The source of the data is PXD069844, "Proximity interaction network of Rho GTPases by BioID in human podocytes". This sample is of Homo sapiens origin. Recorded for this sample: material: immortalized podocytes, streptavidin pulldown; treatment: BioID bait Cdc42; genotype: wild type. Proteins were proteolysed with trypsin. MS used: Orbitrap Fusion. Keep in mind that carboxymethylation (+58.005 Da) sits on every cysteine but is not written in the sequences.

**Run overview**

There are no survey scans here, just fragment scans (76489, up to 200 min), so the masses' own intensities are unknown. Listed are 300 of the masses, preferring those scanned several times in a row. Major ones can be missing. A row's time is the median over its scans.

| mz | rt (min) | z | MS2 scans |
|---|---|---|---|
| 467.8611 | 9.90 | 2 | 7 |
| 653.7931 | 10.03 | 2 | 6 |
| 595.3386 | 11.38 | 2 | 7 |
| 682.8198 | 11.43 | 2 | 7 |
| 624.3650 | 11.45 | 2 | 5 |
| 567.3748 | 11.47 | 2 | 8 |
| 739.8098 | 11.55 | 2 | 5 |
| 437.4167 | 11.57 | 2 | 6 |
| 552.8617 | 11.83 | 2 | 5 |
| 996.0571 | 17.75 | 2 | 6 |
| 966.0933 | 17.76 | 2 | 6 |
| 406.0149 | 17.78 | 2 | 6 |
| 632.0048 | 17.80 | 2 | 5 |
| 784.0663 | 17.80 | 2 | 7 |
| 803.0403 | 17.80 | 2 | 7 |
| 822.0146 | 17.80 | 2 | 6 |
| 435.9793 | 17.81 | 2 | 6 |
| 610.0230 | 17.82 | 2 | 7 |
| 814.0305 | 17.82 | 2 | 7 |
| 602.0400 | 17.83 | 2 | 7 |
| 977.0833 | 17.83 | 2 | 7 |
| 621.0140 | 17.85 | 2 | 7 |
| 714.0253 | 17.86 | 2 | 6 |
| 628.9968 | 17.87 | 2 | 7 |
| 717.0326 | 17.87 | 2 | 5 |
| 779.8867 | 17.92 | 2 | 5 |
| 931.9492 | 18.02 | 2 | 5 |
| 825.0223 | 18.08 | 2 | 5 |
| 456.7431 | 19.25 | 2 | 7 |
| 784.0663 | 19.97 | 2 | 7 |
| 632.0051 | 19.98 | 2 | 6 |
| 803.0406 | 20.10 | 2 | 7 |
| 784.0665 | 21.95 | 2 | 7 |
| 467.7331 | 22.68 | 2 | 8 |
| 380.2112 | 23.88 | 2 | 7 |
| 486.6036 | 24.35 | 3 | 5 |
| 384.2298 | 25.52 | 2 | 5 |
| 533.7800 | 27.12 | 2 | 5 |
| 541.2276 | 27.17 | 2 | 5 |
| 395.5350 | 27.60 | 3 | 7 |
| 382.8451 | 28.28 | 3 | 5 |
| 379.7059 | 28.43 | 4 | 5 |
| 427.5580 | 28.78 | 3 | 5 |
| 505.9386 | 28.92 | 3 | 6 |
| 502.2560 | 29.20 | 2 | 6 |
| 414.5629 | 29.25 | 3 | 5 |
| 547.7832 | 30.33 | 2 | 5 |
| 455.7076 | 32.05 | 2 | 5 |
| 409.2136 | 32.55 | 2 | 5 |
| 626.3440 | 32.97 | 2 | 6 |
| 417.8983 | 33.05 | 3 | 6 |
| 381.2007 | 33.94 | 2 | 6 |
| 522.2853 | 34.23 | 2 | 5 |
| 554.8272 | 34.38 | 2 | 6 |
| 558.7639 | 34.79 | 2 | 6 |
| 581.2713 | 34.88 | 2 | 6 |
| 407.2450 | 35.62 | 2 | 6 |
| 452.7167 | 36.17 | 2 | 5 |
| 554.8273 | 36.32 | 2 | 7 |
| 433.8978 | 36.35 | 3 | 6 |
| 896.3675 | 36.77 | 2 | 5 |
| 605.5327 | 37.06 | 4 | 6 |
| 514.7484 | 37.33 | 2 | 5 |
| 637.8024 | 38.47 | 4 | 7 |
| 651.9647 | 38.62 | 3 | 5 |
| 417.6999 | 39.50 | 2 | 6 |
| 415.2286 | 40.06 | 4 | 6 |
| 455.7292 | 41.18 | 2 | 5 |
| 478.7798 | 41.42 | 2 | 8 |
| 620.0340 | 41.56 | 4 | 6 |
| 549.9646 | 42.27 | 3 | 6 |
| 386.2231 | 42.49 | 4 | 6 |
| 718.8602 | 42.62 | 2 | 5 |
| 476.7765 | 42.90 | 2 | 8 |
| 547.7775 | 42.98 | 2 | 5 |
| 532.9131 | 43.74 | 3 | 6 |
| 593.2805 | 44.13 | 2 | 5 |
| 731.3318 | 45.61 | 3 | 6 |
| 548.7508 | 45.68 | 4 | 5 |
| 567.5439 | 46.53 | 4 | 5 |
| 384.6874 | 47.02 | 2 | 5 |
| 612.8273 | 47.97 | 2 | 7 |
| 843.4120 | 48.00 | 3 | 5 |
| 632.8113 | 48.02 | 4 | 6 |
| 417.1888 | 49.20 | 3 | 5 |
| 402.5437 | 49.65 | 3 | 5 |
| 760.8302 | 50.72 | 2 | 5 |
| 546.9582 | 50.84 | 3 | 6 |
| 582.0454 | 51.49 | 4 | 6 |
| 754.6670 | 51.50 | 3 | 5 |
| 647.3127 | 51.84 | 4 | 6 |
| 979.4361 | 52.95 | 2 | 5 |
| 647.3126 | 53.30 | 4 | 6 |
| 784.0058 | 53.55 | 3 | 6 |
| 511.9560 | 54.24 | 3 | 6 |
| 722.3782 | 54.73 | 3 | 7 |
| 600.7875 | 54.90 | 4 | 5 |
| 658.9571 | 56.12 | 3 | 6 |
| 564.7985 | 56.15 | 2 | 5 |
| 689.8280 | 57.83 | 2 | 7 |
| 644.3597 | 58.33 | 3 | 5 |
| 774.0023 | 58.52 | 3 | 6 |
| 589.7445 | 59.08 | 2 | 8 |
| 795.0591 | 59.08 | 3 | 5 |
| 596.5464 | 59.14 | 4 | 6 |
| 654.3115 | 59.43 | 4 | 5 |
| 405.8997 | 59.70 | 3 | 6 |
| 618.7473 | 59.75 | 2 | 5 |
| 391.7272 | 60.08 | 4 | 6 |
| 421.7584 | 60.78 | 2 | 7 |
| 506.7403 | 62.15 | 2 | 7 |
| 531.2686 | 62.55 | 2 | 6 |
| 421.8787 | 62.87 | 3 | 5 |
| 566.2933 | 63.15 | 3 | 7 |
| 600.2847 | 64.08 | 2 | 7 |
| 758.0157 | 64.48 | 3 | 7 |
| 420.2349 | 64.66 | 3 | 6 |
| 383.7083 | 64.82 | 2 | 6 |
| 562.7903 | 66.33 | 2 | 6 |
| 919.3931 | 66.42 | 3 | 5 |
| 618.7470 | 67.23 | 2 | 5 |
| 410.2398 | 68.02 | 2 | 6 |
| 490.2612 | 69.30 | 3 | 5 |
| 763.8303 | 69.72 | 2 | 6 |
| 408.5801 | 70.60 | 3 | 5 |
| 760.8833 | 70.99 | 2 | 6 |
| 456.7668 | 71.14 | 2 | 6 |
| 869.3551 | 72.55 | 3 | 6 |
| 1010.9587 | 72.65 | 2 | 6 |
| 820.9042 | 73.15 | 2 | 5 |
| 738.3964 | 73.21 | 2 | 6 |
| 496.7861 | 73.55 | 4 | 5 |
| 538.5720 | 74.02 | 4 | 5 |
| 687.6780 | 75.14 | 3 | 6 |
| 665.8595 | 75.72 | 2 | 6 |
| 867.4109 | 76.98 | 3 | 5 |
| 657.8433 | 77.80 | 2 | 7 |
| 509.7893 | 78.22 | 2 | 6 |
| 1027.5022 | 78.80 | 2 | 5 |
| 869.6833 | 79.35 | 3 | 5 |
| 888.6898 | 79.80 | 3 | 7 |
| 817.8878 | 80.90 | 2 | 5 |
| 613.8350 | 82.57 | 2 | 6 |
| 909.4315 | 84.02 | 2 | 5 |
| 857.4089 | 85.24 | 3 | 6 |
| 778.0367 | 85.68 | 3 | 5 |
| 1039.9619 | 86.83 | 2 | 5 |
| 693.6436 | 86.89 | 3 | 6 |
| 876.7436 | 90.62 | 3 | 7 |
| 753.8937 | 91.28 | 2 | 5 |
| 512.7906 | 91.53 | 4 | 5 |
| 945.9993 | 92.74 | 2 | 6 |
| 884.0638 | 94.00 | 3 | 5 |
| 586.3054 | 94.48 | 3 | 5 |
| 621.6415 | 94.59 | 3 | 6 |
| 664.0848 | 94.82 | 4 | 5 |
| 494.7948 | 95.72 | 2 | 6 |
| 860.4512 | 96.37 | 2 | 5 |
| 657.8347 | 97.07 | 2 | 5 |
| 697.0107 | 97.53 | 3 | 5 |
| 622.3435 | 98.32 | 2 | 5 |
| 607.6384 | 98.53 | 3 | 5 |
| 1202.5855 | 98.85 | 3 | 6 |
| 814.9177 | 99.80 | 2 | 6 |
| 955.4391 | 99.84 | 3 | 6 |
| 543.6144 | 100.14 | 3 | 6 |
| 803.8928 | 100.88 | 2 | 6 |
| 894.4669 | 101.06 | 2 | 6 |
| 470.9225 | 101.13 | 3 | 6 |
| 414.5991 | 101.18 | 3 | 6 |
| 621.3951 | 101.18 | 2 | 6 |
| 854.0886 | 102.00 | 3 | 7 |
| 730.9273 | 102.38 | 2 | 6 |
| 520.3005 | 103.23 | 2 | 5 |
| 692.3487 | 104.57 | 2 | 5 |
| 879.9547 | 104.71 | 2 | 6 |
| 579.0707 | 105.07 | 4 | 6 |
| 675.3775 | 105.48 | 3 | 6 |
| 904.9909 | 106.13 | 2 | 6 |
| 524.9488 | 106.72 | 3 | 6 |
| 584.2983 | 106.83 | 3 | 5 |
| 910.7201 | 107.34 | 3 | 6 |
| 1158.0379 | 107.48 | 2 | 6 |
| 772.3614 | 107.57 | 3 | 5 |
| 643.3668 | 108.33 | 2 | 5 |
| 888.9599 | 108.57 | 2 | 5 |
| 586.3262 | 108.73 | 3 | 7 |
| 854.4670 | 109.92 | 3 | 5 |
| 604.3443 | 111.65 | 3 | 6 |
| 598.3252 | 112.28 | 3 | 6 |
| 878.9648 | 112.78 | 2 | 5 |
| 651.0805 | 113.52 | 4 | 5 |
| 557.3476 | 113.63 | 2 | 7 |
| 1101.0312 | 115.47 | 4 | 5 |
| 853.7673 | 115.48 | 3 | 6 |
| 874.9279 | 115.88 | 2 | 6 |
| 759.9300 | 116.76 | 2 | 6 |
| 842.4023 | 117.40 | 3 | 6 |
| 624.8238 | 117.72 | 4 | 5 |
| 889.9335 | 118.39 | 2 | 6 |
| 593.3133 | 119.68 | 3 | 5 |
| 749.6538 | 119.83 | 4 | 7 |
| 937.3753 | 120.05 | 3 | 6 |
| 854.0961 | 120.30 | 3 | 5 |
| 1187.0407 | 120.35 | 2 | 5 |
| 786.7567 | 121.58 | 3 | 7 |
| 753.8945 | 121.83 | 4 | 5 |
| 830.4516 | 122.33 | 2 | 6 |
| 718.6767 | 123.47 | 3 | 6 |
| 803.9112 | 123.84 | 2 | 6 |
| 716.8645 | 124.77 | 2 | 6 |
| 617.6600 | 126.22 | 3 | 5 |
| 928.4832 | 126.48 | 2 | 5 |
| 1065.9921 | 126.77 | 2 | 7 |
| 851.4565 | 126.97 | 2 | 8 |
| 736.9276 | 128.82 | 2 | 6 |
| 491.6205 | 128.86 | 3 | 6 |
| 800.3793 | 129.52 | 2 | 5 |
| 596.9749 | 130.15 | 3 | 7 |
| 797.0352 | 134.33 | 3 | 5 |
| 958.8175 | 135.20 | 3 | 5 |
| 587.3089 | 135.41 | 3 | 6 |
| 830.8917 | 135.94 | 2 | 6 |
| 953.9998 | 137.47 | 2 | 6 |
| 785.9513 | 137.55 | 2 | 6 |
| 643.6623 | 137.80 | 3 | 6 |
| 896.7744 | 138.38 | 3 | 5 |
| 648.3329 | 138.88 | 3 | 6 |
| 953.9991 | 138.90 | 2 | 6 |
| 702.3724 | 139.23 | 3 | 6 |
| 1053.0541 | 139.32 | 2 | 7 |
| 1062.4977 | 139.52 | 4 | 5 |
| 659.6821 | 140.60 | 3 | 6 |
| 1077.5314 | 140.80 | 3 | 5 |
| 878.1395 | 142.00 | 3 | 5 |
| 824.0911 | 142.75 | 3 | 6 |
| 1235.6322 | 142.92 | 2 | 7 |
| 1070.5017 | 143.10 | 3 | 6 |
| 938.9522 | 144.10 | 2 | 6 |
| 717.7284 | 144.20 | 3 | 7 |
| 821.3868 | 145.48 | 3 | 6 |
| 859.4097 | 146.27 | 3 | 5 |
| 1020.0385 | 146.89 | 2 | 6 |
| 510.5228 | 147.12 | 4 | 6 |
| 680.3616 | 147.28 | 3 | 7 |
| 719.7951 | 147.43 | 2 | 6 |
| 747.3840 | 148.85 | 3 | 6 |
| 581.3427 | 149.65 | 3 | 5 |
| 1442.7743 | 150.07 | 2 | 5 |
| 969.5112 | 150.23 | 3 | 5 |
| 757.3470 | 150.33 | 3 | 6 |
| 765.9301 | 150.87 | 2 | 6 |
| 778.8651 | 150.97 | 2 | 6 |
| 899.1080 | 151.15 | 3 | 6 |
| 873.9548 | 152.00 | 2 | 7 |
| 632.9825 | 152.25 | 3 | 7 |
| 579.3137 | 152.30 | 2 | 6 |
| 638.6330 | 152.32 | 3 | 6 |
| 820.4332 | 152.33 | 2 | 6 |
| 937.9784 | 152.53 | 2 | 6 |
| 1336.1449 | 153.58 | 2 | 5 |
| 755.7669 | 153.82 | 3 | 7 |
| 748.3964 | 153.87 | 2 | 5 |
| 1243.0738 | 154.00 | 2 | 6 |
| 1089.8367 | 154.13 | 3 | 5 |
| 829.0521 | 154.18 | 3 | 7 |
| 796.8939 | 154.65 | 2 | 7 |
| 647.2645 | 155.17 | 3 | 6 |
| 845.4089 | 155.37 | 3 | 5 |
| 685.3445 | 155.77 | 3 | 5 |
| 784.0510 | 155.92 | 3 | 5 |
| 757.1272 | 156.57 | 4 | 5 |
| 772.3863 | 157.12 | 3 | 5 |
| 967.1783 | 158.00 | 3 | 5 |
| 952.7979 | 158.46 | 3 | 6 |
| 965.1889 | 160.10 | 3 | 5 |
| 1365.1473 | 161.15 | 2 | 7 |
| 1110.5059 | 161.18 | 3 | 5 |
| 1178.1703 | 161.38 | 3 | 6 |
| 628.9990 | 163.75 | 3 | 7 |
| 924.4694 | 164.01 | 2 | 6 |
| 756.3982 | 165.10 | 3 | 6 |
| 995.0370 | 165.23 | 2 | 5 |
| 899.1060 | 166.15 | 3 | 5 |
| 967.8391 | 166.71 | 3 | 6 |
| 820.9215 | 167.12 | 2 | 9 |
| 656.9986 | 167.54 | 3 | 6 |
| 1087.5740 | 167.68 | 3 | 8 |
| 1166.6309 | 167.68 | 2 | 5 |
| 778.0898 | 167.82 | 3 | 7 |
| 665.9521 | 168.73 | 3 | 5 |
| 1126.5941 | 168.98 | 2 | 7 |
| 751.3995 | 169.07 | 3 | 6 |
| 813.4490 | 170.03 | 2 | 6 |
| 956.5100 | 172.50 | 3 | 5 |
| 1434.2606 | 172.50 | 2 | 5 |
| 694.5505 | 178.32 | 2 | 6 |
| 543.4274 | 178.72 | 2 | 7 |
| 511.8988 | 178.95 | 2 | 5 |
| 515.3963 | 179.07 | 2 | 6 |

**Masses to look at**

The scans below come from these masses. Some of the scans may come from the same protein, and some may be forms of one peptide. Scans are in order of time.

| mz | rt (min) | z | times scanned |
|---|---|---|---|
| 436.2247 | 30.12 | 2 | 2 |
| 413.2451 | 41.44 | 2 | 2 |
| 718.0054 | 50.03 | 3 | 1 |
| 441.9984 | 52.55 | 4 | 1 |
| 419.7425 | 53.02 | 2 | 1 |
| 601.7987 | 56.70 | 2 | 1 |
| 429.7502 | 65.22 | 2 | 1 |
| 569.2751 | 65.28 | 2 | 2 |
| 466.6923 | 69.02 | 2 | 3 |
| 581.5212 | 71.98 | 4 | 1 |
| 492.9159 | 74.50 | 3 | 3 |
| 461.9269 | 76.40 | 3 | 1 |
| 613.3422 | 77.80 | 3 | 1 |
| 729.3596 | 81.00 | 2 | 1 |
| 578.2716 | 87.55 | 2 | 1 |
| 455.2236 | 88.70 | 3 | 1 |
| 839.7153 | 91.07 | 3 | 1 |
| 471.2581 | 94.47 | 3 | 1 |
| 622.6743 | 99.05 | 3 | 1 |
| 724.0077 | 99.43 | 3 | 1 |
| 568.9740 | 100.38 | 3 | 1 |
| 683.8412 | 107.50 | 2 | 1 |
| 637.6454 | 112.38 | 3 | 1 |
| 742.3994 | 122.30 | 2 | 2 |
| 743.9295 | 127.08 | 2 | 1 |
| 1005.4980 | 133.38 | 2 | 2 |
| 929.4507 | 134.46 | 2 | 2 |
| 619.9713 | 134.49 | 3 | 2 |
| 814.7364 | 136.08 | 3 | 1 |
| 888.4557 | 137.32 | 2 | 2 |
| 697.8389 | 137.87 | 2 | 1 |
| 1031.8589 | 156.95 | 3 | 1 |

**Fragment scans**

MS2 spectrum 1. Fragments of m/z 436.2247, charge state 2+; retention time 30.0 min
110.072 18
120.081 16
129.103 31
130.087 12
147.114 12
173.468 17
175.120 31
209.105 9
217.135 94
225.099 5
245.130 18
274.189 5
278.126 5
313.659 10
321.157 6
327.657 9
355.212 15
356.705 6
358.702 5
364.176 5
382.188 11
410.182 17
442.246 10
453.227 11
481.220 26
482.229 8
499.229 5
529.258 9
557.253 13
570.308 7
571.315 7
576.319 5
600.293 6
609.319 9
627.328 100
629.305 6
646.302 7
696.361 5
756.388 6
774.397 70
Peptide call: PFGGASHAK (99%)
Peak assignments:
147.114 y1
355.212 y3
442.246 y4
570.308 y6
627.328 y7
774.397 y8
245.130 b2
327.657 b7^2+
129.103 y1-H2O
130.087 y1-NH3
609.319 y7-H2O
756.388 y8-H2O
217.135 a2
209.105 internal HA
225.099 internal SH
110.072 imm. H
120.081 imm. F

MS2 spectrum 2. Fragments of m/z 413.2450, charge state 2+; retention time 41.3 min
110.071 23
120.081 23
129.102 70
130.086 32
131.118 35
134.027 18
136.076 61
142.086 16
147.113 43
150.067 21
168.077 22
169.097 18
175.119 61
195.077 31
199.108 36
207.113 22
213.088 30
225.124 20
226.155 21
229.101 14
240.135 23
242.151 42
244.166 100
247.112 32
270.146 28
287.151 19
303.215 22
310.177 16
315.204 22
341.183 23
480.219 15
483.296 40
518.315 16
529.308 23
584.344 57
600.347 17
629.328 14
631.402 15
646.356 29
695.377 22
Peptide call: IQTPAAPK (99%)
Peak assignments:
147.113 y1
244.166 y2
315.204 y3
483.296 y5
584.344 y6
242.151 b2
129.102 y1-H2O
130.086 y1-NH3
226.155 y2-H2O
695.377 y7-NH3
225.124 b2-NH3
240.135 internal PAA
270.146 internal TPA
341.183 internal TPAA

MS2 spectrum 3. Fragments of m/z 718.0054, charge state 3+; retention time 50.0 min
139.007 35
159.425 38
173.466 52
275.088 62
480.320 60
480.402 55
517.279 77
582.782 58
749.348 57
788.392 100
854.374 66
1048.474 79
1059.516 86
Peptide call: AGGGGAGGPGASGPAAPSSPSSPSSAR (60%)
Peak assignments:
517.279 y5
788.392 y8
1059.516 y11
854.374 b13

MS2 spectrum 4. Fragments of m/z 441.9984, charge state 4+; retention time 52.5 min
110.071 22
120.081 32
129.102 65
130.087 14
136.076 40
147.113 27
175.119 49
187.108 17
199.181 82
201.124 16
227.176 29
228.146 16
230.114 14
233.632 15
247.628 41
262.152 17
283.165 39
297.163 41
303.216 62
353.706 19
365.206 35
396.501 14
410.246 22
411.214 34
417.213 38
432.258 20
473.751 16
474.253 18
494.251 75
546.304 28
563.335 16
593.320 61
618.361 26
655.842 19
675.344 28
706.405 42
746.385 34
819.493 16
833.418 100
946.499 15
Peptide call: ARHEVLLISAEQDKR (99%)
Peak assignments:
175.119 y1
303.216 y2
546.304 y4
675.344 y5
746.385 y6
833.418 y7
417.213 y7^2+
946.499 y8
473.751 y8^2+
228.146 b2
365.206 b3
494.251 b4
247.628 b4^2+
593.320 b5
297.163 b5^2+
706.405 b6
353.706 b6^2+
819.493 b7
410.246 b7^2+
199.181 internal LL-CO
201.124 internal IS
227.176 internal LL
110.071 imm. H
474.253 y8^2+ isotope

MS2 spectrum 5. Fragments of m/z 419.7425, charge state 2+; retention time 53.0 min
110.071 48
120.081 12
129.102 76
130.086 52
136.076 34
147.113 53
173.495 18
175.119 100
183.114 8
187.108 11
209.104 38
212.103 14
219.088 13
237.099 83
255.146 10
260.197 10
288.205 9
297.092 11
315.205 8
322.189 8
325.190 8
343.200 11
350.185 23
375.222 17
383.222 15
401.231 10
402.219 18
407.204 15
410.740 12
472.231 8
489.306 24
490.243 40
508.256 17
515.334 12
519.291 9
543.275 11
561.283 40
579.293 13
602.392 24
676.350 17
Peptide call: [+27.9949]-AHLGTALK (90%)
Peak assignments:
147.113 y1
260.197 y2
489.306 y5
602.392 y6
237.099 b2
350.185 b3
407.204 b4
508.256 b5
579.293 b6
129.102 y1-H2O
130.086 y1-NH3
219.088 b2-H2O
490.243 b5-H2O
561.283 b6-H2O
209.104 a2
322.189 a3
410.740 precursor-H2O^2+
343.200 internal LGTA
110.071 imm. H

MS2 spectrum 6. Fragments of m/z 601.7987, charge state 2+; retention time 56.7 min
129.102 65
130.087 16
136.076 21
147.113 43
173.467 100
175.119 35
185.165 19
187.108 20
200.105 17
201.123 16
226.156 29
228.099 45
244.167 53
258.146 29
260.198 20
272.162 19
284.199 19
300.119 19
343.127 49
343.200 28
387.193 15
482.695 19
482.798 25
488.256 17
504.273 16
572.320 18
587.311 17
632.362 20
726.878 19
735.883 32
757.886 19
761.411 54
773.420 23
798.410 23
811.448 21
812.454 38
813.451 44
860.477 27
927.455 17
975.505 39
Peptide call: [+27.9949]-GAADVEKVEEK (85%)
Peak assignments:
147.113 y1
504.273 y4
632.362 y5
761.411 y6
860.477 y7
975.505 y8
488.256 y8^2+
228.099 b3
343.127 b4
798.410 b8
927.455 b9
129.102 y1-H2O
130.087 y1-NH3
258.146 y2-H2O
387.193 y3-H2O
200.105 a3

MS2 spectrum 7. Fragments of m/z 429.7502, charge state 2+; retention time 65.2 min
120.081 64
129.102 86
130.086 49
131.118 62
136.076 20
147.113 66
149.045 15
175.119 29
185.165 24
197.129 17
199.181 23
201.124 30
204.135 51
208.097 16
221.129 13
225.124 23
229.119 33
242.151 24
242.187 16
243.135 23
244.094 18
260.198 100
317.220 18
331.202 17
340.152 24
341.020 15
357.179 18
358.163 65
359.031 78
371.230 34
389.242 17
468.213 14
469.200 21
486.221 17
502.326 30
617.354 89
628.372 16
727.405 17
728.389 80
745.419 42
Peptide call: LQDLELK (95%)
Peak assignments:
147.113 y1
260.198 y2
389.242 y3
502.326 y4
617.354 y5
745.419 y6
242.151 b2
357.179 b3
129.102 y1-H2O
130.086 y1-NH3
242.187 y2-H2O
371.230 y3-H2O
727.405 y6-H2O
728.389 y6-NH3
225.124 b2-NH3
340.152 b3-NH3
201.124 internal DL-CO
229.119 internal DL
243.135 internal LE
244.094 internal QD
358.163 internal DLE
486.221 internal QDLE

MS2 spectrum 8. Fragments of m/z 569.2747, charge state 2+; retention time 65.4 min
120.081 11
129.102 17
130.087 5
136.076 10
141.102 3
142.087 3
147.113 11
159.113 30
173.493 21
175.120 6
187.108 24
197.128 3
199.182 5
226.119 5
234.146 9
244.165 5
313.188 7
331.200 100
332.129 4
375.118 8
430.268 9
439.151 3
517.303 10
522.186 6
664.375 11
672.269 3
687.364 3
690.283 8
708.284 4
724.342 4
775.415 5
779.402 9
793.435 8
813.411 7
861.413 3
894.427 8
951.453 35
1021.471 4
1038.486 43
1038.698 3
Peptide call: VSGDDFSVPSK (99%)
Peak assignments:
147.113 y1
234.146 y2
331.200 y3
430.268 y4
517.303 y5
664.375 y6
779.402 y7
894.427 y8
951.453 y9
1038.486 y10
187.108 b2
708.284 b7
129.102 y1-H2O
130.087 y1-NH3
313.188 y3-H2O
1021.471 y10-NH3
226.119 b3-H2O
690.283 b7-H2O
159.113 a2
197.128 internal VP
375.118 internal SGDD
120.081 imm. F

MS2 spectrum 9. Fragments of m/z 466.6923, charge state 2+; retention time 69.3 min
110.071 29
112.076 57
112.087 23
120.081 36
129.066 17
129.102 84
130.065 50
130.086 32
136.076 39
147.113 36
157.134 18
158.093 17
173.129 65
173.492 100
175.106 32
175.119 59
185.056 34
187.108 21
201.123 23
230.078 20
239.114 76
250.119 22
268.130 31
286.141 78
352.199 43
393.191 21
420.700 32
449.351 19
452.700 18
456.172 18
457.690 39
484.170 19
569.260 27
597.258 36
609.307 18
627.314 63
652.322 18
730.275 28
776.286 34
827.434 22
Peptide call: none found

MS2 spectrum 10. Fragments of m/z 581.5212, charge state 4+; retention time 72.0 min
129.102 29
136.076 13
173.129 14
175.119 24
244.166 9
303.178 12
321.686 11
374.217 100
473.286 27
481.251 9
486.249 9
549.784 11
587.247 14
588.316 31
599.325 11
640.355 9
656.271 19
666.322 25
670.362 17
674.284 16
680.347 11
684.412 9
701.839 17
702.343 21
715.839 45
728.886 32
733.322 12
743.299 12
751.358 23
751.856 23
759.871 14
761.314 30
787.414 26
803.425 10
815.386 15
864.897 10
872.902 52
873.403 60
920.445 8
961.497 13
Peptide call: no confident match

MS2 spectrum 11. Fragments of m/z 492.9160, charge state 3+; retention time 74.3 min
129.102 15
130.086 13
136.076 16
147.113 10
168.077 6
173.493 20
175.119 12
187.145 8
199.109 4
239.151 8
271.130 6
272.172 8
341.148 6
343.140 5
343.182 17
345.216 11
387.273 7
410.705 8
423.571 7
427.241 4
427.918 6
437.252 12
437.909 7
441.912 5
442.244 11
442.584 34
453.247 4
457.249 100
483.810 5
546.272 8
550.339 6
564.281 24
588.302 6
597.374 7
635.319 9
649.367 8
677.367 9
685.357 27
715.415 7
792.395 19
Peptide call: TITTM[+15.9949]IDGPQDLR (55%)
Peak assignments:
175.119 y1
685.357 y6
343.182 y6^2+
457.249 y8^2+
564.281 b5
677.367 b6
792.395 b7
546.272 b5-H2O
187.145 a2
649.367 a6
341.148 internal PQD

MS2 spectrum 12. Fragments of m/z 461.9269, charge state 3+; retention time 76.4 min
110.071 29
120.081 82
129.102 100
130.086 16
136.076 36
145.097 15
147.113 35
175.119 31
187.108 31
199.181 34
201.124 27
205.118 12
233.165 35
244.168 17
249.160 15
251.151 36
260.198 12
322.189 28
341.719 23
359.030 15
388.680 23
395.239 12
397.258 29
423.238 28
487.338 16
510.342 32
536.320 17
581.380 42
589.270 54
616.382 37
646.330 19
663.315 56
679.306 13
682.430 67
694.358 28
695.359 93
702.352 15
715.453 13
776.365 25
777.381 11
Peptide call: CKELGITALHIK (99%)
Peak assignments:
147.113 y1
260.198 y2
397.258 y3
510.342 y4
581.380 y5
682.430 y6
341.719 y6^2+
589.270 b5
702.352 b6
129.102 y1-H2O
130.086 y1-NH3
322.189 internal ALH
423.238 internal TALH
110.071 imm. H

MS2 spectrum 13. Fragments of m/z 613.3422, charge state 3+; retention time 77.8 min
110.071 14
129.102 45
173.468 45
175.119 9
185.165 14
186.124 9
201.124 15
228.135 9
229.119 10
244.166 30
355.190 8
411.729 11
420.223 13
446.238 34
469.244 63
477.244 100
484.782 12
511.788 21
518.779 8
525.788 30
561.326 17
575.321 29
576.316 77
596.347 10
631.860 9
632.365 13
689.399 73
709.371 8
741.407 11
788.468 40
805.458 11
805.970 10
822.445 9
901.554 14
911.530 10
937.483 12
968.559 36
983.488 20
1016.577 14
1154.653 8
Peptide call: LDKSQIHDIVLVGGSTR (98%)
Peak assignments:
175.119 y1
420.223 y4
477.244 y5
576.316 y6
689.399 y7
788.468 y8
901.554 y9
1016.577 y10
741.407 y14^2+
805.458 y15^2+
229.119 b2
822.445 b7
411.729 b7^2+
937.483 b8
469.244 b8^2+
525.788 b9^2+
575.321 b10^2+
631.860 b11^2+
201.124 a2
110.071 imm. H
632.365 b11^2+ isotope

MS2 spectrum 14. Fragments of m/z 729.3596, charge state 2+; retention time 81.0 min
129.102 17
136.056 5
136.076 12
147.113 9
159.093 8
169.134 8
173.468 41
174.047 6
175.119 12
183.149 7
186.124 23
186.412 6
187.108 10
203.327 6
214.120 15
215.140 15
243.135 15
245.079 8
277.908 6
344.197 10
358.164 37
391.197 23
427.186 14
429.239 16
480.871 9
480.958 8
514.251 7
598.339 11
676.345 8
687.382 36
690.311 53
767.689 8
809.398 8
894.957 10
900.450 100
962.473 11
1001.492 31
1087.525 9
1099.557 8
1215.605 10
Peptide call: IEDVTPIPSDS[+27.9949]TR (65%); else IEDVTPIPSDST[+27.9949]R (25%)
The peaks do not settle the modification site.
Peak assignments (first sequence):
175.119 y1
391.197 y3
690.311 y6
900.450 y8
1001.492 y9
1215.605 y11
243.135 b2
358.164 b3
215.140 a2
245.079 internal ED

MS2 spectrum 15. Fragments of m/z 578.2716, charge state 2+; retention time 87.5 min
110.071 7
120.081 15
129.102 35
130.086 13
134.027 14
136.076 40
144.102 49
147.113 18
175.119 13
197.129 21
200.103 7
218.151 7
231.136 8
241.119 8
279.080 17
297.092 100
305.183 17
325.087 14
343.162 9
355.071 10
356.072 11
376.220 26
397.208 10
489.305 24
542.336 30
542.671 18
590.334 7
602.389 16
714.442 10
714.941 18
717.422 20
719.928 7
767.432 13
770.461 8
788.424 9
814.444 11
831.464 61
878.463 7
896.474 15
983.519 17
Peptide call: CYNDLLASAK (99%)
Peak assignments:
147.113 y1
218.151 y2
305.183 y3
376.220 y4
489.305 y5
602.389 y6
717.422 y7
831.464 y8
325.087 b2
129.102 y1-H2O
130.086 y1-NH3
134.027 a1
297.092 a2
343.162 internal NDL
136.076 imm. Y

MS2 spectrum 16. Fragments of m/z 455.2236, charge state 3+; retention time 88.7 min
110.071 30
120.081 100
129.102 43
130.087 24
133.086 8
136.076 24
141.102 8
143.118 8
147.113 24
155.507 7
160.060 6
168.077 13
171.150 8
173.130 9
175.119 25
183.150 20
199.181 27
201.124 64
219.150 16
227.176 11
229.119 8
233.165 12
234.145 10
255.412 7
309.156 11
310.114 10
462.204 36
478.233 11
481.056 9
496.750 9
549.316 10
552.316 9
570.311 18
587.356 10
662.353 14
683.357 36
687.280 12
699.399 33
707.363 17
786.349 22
Peptide call: DLLVHVEYCSK (85%)
Peak assignments:
147.113 y1
234.145 y2
786.349 y6
462.204 y7^2+
229.119 b2
129.102 y1-H2O
130.087 y1-NH3
201.124 a2
110.071 imm. H
136.076 imm. Y

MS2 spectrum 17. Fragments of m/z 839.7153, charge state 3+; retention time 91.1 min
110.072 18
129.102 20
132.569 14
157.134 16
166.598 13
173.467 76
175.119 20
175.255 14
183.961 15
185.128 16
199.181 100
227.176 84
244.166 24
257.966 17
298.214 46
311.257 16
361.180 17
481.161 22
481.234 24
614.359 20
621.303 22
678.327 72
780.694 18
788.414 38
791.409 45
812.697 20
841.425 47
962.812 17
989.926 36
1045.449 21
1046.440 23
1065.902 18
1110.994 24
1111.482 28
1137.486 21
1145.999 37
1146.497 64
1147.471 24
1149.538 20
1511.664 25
Peptide call: ILALESADGHGGCSAGNDIGPYGER (90%)
Peak assignments:
175.119 y1
361.180 y3
621.303 y5
678.327 y6
791.409 y7
1145.999 y23^2+
227.176 b2
298.214 b3
1137.486 y23-NH3^2+
199.181 a2
110.072 imm. H
1146.497 y23^2+ isotope

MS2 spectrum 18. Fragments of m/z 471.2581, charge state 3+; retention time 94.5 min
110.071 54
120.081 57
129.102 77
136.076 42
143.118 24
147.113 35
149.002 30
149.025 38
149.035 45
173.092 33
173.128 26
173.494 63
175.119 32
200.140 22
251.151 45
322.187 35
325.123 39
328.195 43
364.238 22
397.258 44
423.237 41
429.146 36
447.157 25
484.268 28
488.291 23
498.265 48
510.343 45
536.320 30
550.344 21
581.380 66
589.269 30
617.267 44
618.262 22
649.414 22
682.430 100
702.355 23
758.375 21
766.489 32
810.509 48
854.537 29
Compared with scan 12, the neutral mass is about 27.99 Da heavier. The peaks in common include scan 12's y1, y3, y4, y5 and y6. Shifted by that mass: that scan's b5 to 617.267.
Peptide call: [+27.9949]-CKELGITALHIK (85%)
Peak assignments:
147.113 y1
397.258 y3
510.343 y4
581.380 y5
682.430 y6
447.157 b3
617.267 b5
129.102 y1-H2O
429.146 b3-H2O
589.269 a5
322.187 internal ALH
364.238 internal LHI
423.237 internal TALH
110.071 imm. H

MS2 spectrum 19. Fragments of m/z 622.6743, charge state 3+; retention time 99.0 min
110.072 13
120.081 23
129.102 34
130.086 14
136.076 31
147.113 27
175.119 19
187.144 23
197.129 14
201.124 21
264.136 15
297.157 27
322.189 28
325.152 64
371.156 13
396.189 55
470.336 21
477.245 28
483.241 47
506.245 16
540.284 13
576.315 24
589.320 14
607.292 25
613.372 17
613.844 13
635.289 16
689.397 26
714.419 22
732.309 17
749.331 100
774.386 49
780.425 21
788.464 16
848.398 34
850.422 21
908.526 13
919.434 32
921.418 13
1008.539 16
Peptide call: [+27.9949]-LDKSQIHDIVLVGGSTR (30%); else LDKS[+27.9949]QIHDIVLVGGSTR (5%)
The peaks do not settle the modification site.
Peak assignments (first sequence):
175.119 y1
477.245 y5
576.315 y6
689.397 y7
788.464 y8
483.241 b8^2+
589.320 b10^2+
110.072 imm. H

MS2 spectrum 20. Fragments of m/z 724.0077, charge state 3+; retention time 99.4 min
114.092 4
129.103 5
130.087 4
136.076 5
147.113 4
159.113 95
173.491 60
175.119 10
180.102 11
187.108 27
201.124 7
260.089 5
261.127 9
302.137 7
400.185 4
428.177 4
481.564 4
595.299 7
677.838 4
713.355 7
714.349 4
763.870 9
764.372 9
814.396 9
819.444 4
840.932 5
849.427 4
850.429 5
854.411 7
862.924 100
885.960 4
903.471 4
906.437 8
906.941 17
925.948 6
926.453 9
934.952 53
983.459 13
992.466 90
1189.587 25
Peptide call: SVDGSPTTAFTVLECEGSRR (90%)
Peak assignments:
175.119 y1
677.838 y11^2+
713.355 y12^2+
763.870 y13^2+
814.396 y14^2+
862.924 y15^2+
906.437 y16^2+
934.952 y17^2+
992.466 y18^2+
187.108 b2
302.137 b3
1189.587 y10-H2O
595.299 y10-H2O^2+
854.411 y15-NH3^2+
925.948 y17-H2O^2+
926.453 y17-NH3^2+
983.459 y18-H2O^2+
428.177 b5-H2O
159.113 a2
201.124 internal TV
260.089 internal DGS
764.372 y13^2+ isotope

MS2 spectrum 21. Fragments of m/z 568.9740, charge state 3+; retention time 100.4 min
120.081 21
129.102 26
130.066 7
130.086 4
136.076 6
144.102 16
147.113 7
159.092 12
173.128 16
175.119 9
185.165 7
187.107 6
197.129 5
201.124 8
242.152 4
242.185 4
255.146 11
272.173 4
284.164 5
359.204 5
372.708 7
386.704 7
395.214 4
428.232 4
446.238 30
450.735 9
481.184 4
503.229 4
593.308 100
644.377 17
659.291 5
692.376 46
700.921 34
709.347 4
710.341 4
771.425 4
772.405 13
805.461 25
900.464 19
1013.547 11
Peptide call: LKEASGWQLVFSSPR (99%)
Peak assignments:
175.119 y1
272.173 y2
359.204 y3
446.238 y4
593.308 y5
692.376 y6
805.461 y7
242.185 b2
772.405 b7
386.704 b7^2+
900.464 b8
450.735 b8^2+
1013.547 b9
255.146 y2-NH3
428.232 y4-H2O
242.152 internal QL
120.081 imm. F
159.092 imm. W

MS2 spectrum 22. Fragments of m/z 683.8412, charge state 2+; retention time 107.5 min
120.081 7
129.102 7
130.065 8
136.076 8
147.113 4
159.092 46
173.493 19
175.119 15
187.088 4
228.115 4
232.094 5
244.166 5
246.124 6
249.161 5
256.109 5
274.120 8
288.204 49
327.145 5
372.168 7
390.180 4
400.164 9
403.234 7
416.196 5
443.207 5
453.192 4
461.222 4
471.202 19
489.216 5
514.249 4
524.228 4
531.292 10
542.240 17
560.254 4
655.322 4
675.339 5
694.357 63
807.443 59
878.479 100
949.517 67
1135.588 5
Peptide call: SGSWAAIYQDIR (99%)
Peak assignments:
175.119 y1
288.204 y2
403.234 y3
531.292 y4
694.357 y5
807.443 y6
878.479 y7
949.517 y8
1135.588 y9
232.094 b3
489.216 b5
560.254 b6
400.164 b4-H2O
471.202 b5-H2O
542.240 b6-H2O
655.322 b7-H2O
675.339 precursor-NH3^2+
246.124 internal SW-CO
256.109 internal SW-H2O
274.120 internal SW
416.196 internal SWAA
136.076 imm. Y
159.092 imm. W

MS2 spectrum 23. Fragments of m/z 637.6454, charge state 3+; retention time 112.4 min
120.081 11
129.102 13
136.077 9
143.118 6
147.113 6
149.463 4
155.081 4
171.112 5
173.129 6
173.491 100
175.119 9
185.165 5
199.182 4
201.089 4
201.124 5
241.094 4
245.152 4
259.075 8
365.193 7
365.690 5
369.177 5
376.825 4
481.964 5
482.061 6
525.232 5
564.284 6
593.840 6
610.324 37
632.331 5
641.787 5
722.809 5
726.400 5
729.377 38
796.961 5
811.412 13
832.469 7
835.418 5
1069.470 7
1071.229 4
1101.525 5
Peptide call: ERPGLGSNPCIPFFYR (90%)
Peak assignments:
175.119 y1
632.331 y4
729.377 y5
365.193 y5^2+
610.324 b6
811.412 b8
1069.470 b10
120.081 imm. F
136.077 imm. Y

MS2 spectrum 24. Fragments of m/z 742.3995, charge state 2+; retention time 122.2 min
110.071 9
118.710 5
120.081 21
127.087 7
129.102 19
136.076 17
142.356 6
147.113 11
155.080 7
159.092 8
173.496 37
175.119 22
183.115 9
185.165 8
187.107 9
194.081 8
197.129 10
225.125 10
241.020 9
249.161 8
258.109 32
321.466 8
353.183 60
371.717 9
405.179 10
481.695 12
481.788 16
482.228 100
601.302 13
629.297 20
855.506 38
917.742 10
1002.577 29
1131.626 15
Peptide call: [-17.0265]-QLQEFIPNIKDR (99%)
Peak assignments:
175.119 y1
371.717 y6^2+
855.506 y7
1002.577 y8
1131.626 y9
225.125 b2
353.183 b3
482.228 b4
629.297 b5
197.129 a2
601.302 a5
258.109 internal QE
405.179 internal QEF
120.081 imm. F

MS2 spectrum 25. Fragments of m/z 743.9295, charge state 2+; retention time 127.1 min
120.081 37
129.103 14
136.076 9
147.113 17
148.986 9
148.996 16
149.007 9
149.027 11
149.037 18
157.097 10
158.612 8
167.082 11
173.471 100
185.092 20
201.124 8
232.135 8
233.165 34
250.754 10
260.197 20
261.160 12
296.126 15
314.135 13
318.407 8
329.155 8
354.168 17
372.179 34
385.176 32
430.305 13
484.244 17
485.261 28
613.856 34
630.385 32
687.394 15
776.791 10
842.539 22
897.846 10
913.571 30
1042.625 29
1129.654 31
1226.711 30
Peptide call: LFPSEAVIAEGILK (99%)
Peak assignments:
147.113 y1
260.197 y2
430.305 y4
630.385 y6
842.539 y8
913.571 y9
1042.625 y10
1129.654 y11
1226.711 y12
613.856 y12^2+
687.394 y13^2+
261.160 b2
129.103 y1-H2O
233.165 a2
157.097 internal PS-CO
167.082 internal PS-H2O
185.092 internal PS
296.126 internal PSE-H2O
314.135 internal PSE
385.176 internal PSEA
484.244 internal PSEAV
120.081 imm. F

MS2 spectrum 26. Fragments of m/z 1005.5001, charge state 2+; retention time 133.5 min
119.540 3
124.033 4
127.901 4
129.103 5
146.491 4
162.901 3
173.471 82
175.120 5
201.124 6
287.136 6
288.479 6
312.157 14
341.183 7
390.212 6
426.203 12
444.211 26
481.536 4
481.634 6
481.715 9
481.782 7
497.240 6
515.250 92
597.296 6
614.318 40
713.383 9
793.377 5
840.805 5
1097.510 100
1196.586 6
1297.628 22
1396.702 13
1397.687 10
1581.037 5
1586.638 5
Peptide call: [+27.9949]-TVTNAVVTVPAYFNDSQR (80%); else TVT[+27.9949]NAVVTVPAYFNDSQR (10%)
The peaks do not settle the modification site.
Peak assignments (first sequence):
175.120 y1
390.212 y3
1097.510 y9
1196.586 y10
1297.628 y11
1396.702 y12
444.211 b4
515.250 b5
614.318 b6
713.383 b7
312.157 b3-H2O
426.203 b4-H2O
497.240 b5-H2O
597.296 b6-NH3
201.124 a2
287.136 internal TNA

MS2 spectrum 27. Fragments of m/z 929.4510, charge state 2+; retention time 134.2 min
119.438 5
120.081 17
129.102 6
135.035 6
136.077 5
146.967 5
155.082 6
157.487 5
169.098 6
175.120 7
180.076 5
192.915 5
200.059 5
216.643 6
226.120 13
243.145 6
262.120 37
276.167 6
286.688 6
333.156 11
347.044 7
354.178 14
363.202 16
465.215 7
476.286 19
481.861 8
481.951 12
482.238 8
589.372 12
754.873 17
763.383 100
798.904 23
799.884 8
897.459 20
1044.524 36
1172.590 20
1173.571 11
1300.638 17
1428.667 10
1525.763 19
Peptide call: FNAPGAQQFCFLLSTR (99%)
Peak assignments:
175.120 y1
276.167 y2
363.202 y3
476.286 y4
589.372 y5
897.459 y7
1044.524 y8
1172.590 y9
1300.638 y10
1525.763 y13
763.383 y13^2+
798.904 y14^2+
262.120 b2
333.156 b3
754.873 y13-NH3^2+
155.082 internal PG
169.098 internal AP
226.120 internal APG
354.178 internal PGAQ
482.238 internal PGAQQ
120.081 imm. F

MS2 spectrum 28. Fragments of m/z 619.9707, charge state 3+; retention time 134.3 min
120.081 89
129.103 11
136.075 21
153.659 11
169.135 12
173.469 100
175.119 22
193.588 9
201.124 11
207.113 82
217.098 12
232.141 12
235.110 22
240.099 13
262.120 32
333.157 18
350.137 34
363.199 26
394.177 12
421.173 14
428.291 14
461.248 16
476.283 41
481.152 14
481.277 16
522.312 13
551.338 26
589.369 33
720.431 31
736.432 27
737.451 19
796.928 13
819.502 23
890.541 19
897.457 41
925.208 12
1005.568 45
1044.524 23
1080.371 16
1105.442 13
Same neutral mass as scan 27, in a different charge state and at about the same time. Shared peaks include that scan's b2, b3, y1, y3, y4, y5, y7 and y8.
Peptide call: FNAPGAQQFCFLLSTR (99%)
Peak assignments:
175.119 y1
363.199 y3
476.283 y4
589.369 y5
736.432 y6
897.457 y7
1044.524 y8
262.120 b2
333.157 b3
1105.442 b10-NH3
120.081 imm. F

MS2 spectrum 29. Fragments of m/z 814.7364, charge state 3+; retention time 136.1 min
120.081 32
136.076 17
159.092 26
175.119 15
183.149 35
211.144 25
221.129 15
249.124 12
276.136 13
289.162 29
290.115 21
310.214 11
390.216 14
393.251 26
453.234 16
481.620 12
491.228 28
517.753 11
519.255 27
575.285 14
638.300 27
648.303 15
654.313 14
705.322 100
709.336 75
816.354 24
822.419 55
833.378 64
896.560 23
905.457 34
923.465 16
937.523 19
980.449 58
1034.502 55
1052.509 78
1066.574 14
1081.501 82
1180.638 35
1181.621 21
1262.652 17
Peptide call: [-17.0265]-QLHEFAITEPLVTFQGETENR (99%)
Peak assignments:
175.119 y1
289.162 y2
519.255 y4
648.303 y5
705.322 y6
833.378 y7
980.449 y8
1081.501 y9
491.228 b4
638.300 b5
709.336 b6
822.419 b7
923.465 b8
1052.509 b9
575.285 b10^2+
1262.652 b11
816.354 y7-NH3
905.457 b8-H2O
453.234 b8-H2O^2+
1034.502 b9-H2O
517.753 b9-H2O^2+
183.149 internal PL-CO
211.144 internal PL
221.129 internal TF-CO
249.124 internal TF
276.136 internal FQ
310.214 internal PLV
120.081 imm. F

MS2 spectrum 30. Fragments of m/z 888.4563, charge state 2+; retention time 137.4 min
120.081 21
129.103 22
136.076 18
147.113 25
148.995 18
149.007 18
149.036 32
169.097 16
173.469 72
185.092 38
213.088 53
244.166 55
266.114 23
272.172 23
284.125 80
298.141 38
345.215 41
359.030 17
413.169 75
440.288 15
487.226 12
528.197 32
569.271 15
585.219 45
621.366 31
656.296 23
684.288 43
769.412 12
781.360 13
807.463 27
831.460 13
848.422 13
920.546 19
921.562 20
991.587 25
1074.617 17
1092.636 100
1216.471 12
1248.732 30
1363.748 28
Peptide call: DPAEDGVTALSVYLTPK (99%)
Peak assignments:
147.113 y1
244.166 y2
345.215 y3
621.366 y5
807.463 y7
920.546 y8
991.587 y9
1092.636 y10
1248.732 y12
1363.748 y13
213.088 b2
284.125 b3
413.169 b4
528.197 b5
585.219 b6
684.288 b7
129.103 y1-H2O
440.288 y4-H2O
1074.617 y10-H2O
266.114 b3-H2O
185.092 a2
656.296 a7
169.097 internal PA
298.141 internal PAE
136.076 imm. Y

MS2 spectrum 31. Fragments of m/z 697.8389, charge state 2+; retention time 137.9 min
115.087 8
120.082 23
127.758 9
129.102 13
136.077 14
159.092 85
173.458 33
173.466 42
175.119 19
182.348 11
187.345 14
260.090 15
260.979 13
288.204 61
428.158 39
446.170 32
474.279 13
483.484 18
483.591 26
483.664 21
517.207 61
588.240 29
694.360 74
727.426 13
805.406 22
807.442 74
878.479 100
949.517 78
Relative to scan 22, the neutral mass is about 28.00 Da heavier. The peaks in common include scan 22's y1, y2, y5, y6, y7 and y8. Shifted by that mass: scan 22's b3 to 260.090, b5 to 517.207, b6 to 588.240.
Peptide call: [+27.9949]-SGSWAAIYQDIR (85%)
Peak assignments:
175.119 y1
288.204 y2
694.360 y5
807.442 y6
878.479 y7
949.517 y8
260.090 b3
446.170 b4
517.207 b5
588.240 b6
428.158 b4-H2O
136.077 imm. Y
159.092 imm. W

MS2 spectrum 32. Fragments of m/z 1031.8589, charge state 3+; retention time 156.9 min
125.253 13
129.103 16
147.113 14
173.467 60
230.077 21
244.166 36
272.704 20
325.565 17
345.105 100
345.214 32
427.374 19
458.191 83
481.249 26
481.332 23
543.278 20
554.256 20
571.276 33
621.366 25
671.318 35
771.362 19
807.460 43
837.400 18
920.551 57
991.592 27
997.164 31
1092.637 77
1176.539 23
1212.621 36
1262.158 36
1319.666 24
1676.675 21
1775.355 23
Against scan 30, the neutral mass is about 1317.66 Da heavier. The peaks in common include scan 30's y1, y2, y3, y5, y7, y8, y9 and y10.
Peptide call: DNDLLVSELYRDPAEDGVTALSVYLTPK (90%)
Peak assignments:
147.113 y1
244.166 y2
345.214 y3
621.366 y5
807.460 y7
920.551 y8
991.592 y9
1092.637 y10
1212.621 y22^2+
1262.158 y23^2+
230.077 b2
345.105 b3
458.191 b4
571.276 b5
129.103 y1-H2O
554.256 b5-NH3
543.278 a5

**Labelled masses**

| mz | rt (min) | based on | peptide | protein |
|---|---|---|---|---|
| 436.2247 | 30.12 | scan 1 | PFGGASHAK | RPS23 |
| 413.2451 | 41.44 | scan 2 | IQTPAAPK | TTF1 |
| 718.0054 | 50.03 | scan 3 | AGGGGAGGPGASGPAAPSSPSSPSSAR (uncertain) | USP31, if the peptide is right |
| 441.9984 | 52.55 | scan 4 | ARHEVLLISAEQDKR | HDLBP |
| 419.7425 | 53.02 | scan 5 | [+27.9949]-AHLGTALK | RPS23 |
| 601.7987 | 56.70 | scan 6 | [+27.9949]-GAADVEKVEEK | CHD4 |
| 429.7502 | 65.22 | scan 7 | LQDLELK | HDLBP (or a close relative) |
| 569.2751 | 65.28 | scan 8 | VSGDDFSVPSK | TTF1 |
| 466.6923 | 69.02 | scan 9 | unassigned | - |
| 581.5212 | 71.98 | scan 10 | unassigned | - |
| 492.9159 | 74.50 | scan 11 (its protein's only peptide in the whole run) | TITTM[+15.9949]IDGPQDLR (uncertain) | TNXB, if the peptide is right (rests on one peptide) |
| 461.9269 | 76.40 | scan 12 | CKELGITALHIK | RPS14 |
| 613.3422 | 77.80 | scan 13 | LDKSQIHDIVLVGGSTR | HSPA8 |
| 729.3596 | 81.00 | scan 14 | IEDVTPIPSDS[+27.9949]TR (site uncertain) | RPS14 |
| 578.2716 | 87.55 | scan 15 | CYNDLLASAK | CEP55 |
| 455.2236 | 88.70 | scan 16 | DLLVHVEYCSK | CEP55 |
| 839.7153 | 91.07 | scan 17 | ILALESADGHGGCSAGNDIGPYGER | SHKBP1 |
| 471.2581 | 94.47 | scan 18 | [+27.9949]-CKELGITALHIK | RPS14 |
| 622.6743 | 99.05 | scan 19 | [+27.9949]-LDKSQIHDIVLVGGSTR (only a guess) | HSPA8, if the peptide is right |
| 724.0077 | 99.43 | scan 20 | SVDGSPTTAFTVLECEGSRR | SHKBP1 |
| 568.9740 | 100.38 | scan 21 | LKEASGWQLVFSSPR | SHKBP1 |
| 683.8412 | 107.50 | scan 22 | SGSWAAIYQDIR | PTPN1 |
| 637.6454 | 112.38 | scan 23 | ERPGLGSNPCIPFFYR | GOLGA2 |
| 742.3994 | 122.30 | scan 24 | [-17.0265]-QLQEFIPNIKDR | TTF1 |
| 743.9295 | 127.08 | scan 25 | LFPSEAVIAEGILK | AMIGO2 |
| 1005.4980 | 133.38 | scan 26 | [+27.9949]-TVTNAVVTVPAYFNDSQR (site uncertain) | HSPA8 |
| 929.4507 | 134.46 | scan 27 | FNAPGAQQFCFLLSTR | CHD4 (or a close relative) |
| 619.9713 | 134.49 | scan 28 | FNAPGAQQFCFLLSTR | CHD4 (or a close relative) |
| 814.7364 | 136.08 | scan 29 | [-17.0265]-QLHEFAITEPLVTFQGETENR | CEP55 |
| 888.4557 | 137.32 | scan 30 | DPAEDGVTALSVYLTPK | SHKBP1 |
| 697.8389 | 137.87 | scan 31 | [+27.9949]-SGSWAAIYQDIR | PTPN1 |
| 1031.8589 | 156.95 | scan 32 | DNDLLVSELYRDPAEDGVTALSVYLTPK | SHKBP1 |

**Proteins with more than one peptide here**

- Scans 1 and 5: 2 peptides of Small ribosomal subunit protein uS12 (RPS23, P62266). These scans cover residues 30-37 and 40-48 of its 143 residues.
- Scans 2, 8 and 24: 3 peptides of Transcription termination factor 1 (TTF1, Q15361). These scans cover residues 402-412, 497-508 and 850-857 of its 905 residues.
- Scans 4 and 7: 2 peptides of Vigilin (HDLBP, Q00341). These scans cover residues 173-179 and 208-222 of its 1268 residues. 1 of the peptides could also come from a close relative.
- Scans 6, 27 and 28: 2 peptides of Chromodomain-helicase-DNA-binding protein 4 (CHD4, Q14839). These scans cover residues 1112-1127 and 1637-1647 of its 1912 residues. 1 of the peptides could also come from a close relative.
- Scans 12, 14 and 18: 2 peptides of Small ribosomal subunit protein uS11 (RPS14, P62263). These scans cover residues 85-96 and 129-141 of its 151 residues.
- Scans 13 and 26: 2 peptides of Heat shock cognate 71 kDa protein (HSPA8, P11142). These scans cover residues 138-155 and 326-342 of its 646 residues. Scan 19 may belong here too.
- Scans 15, 16 and 29: 3 peptides of Centrosomal protein of 55 kDa (CEP55, Q53EZ4). These scans cover residues 236-245, 399-419 and 454-464 of its 464 residues.
- Scans 17, 20, 21, 30 and 32: 5 peptides of SH3KBP1-binding protein 1 (SHKBP1, Q8TBC3). These scans cover residues 219-233, 360-387, 479-503 and 536-555 of its 707 residues.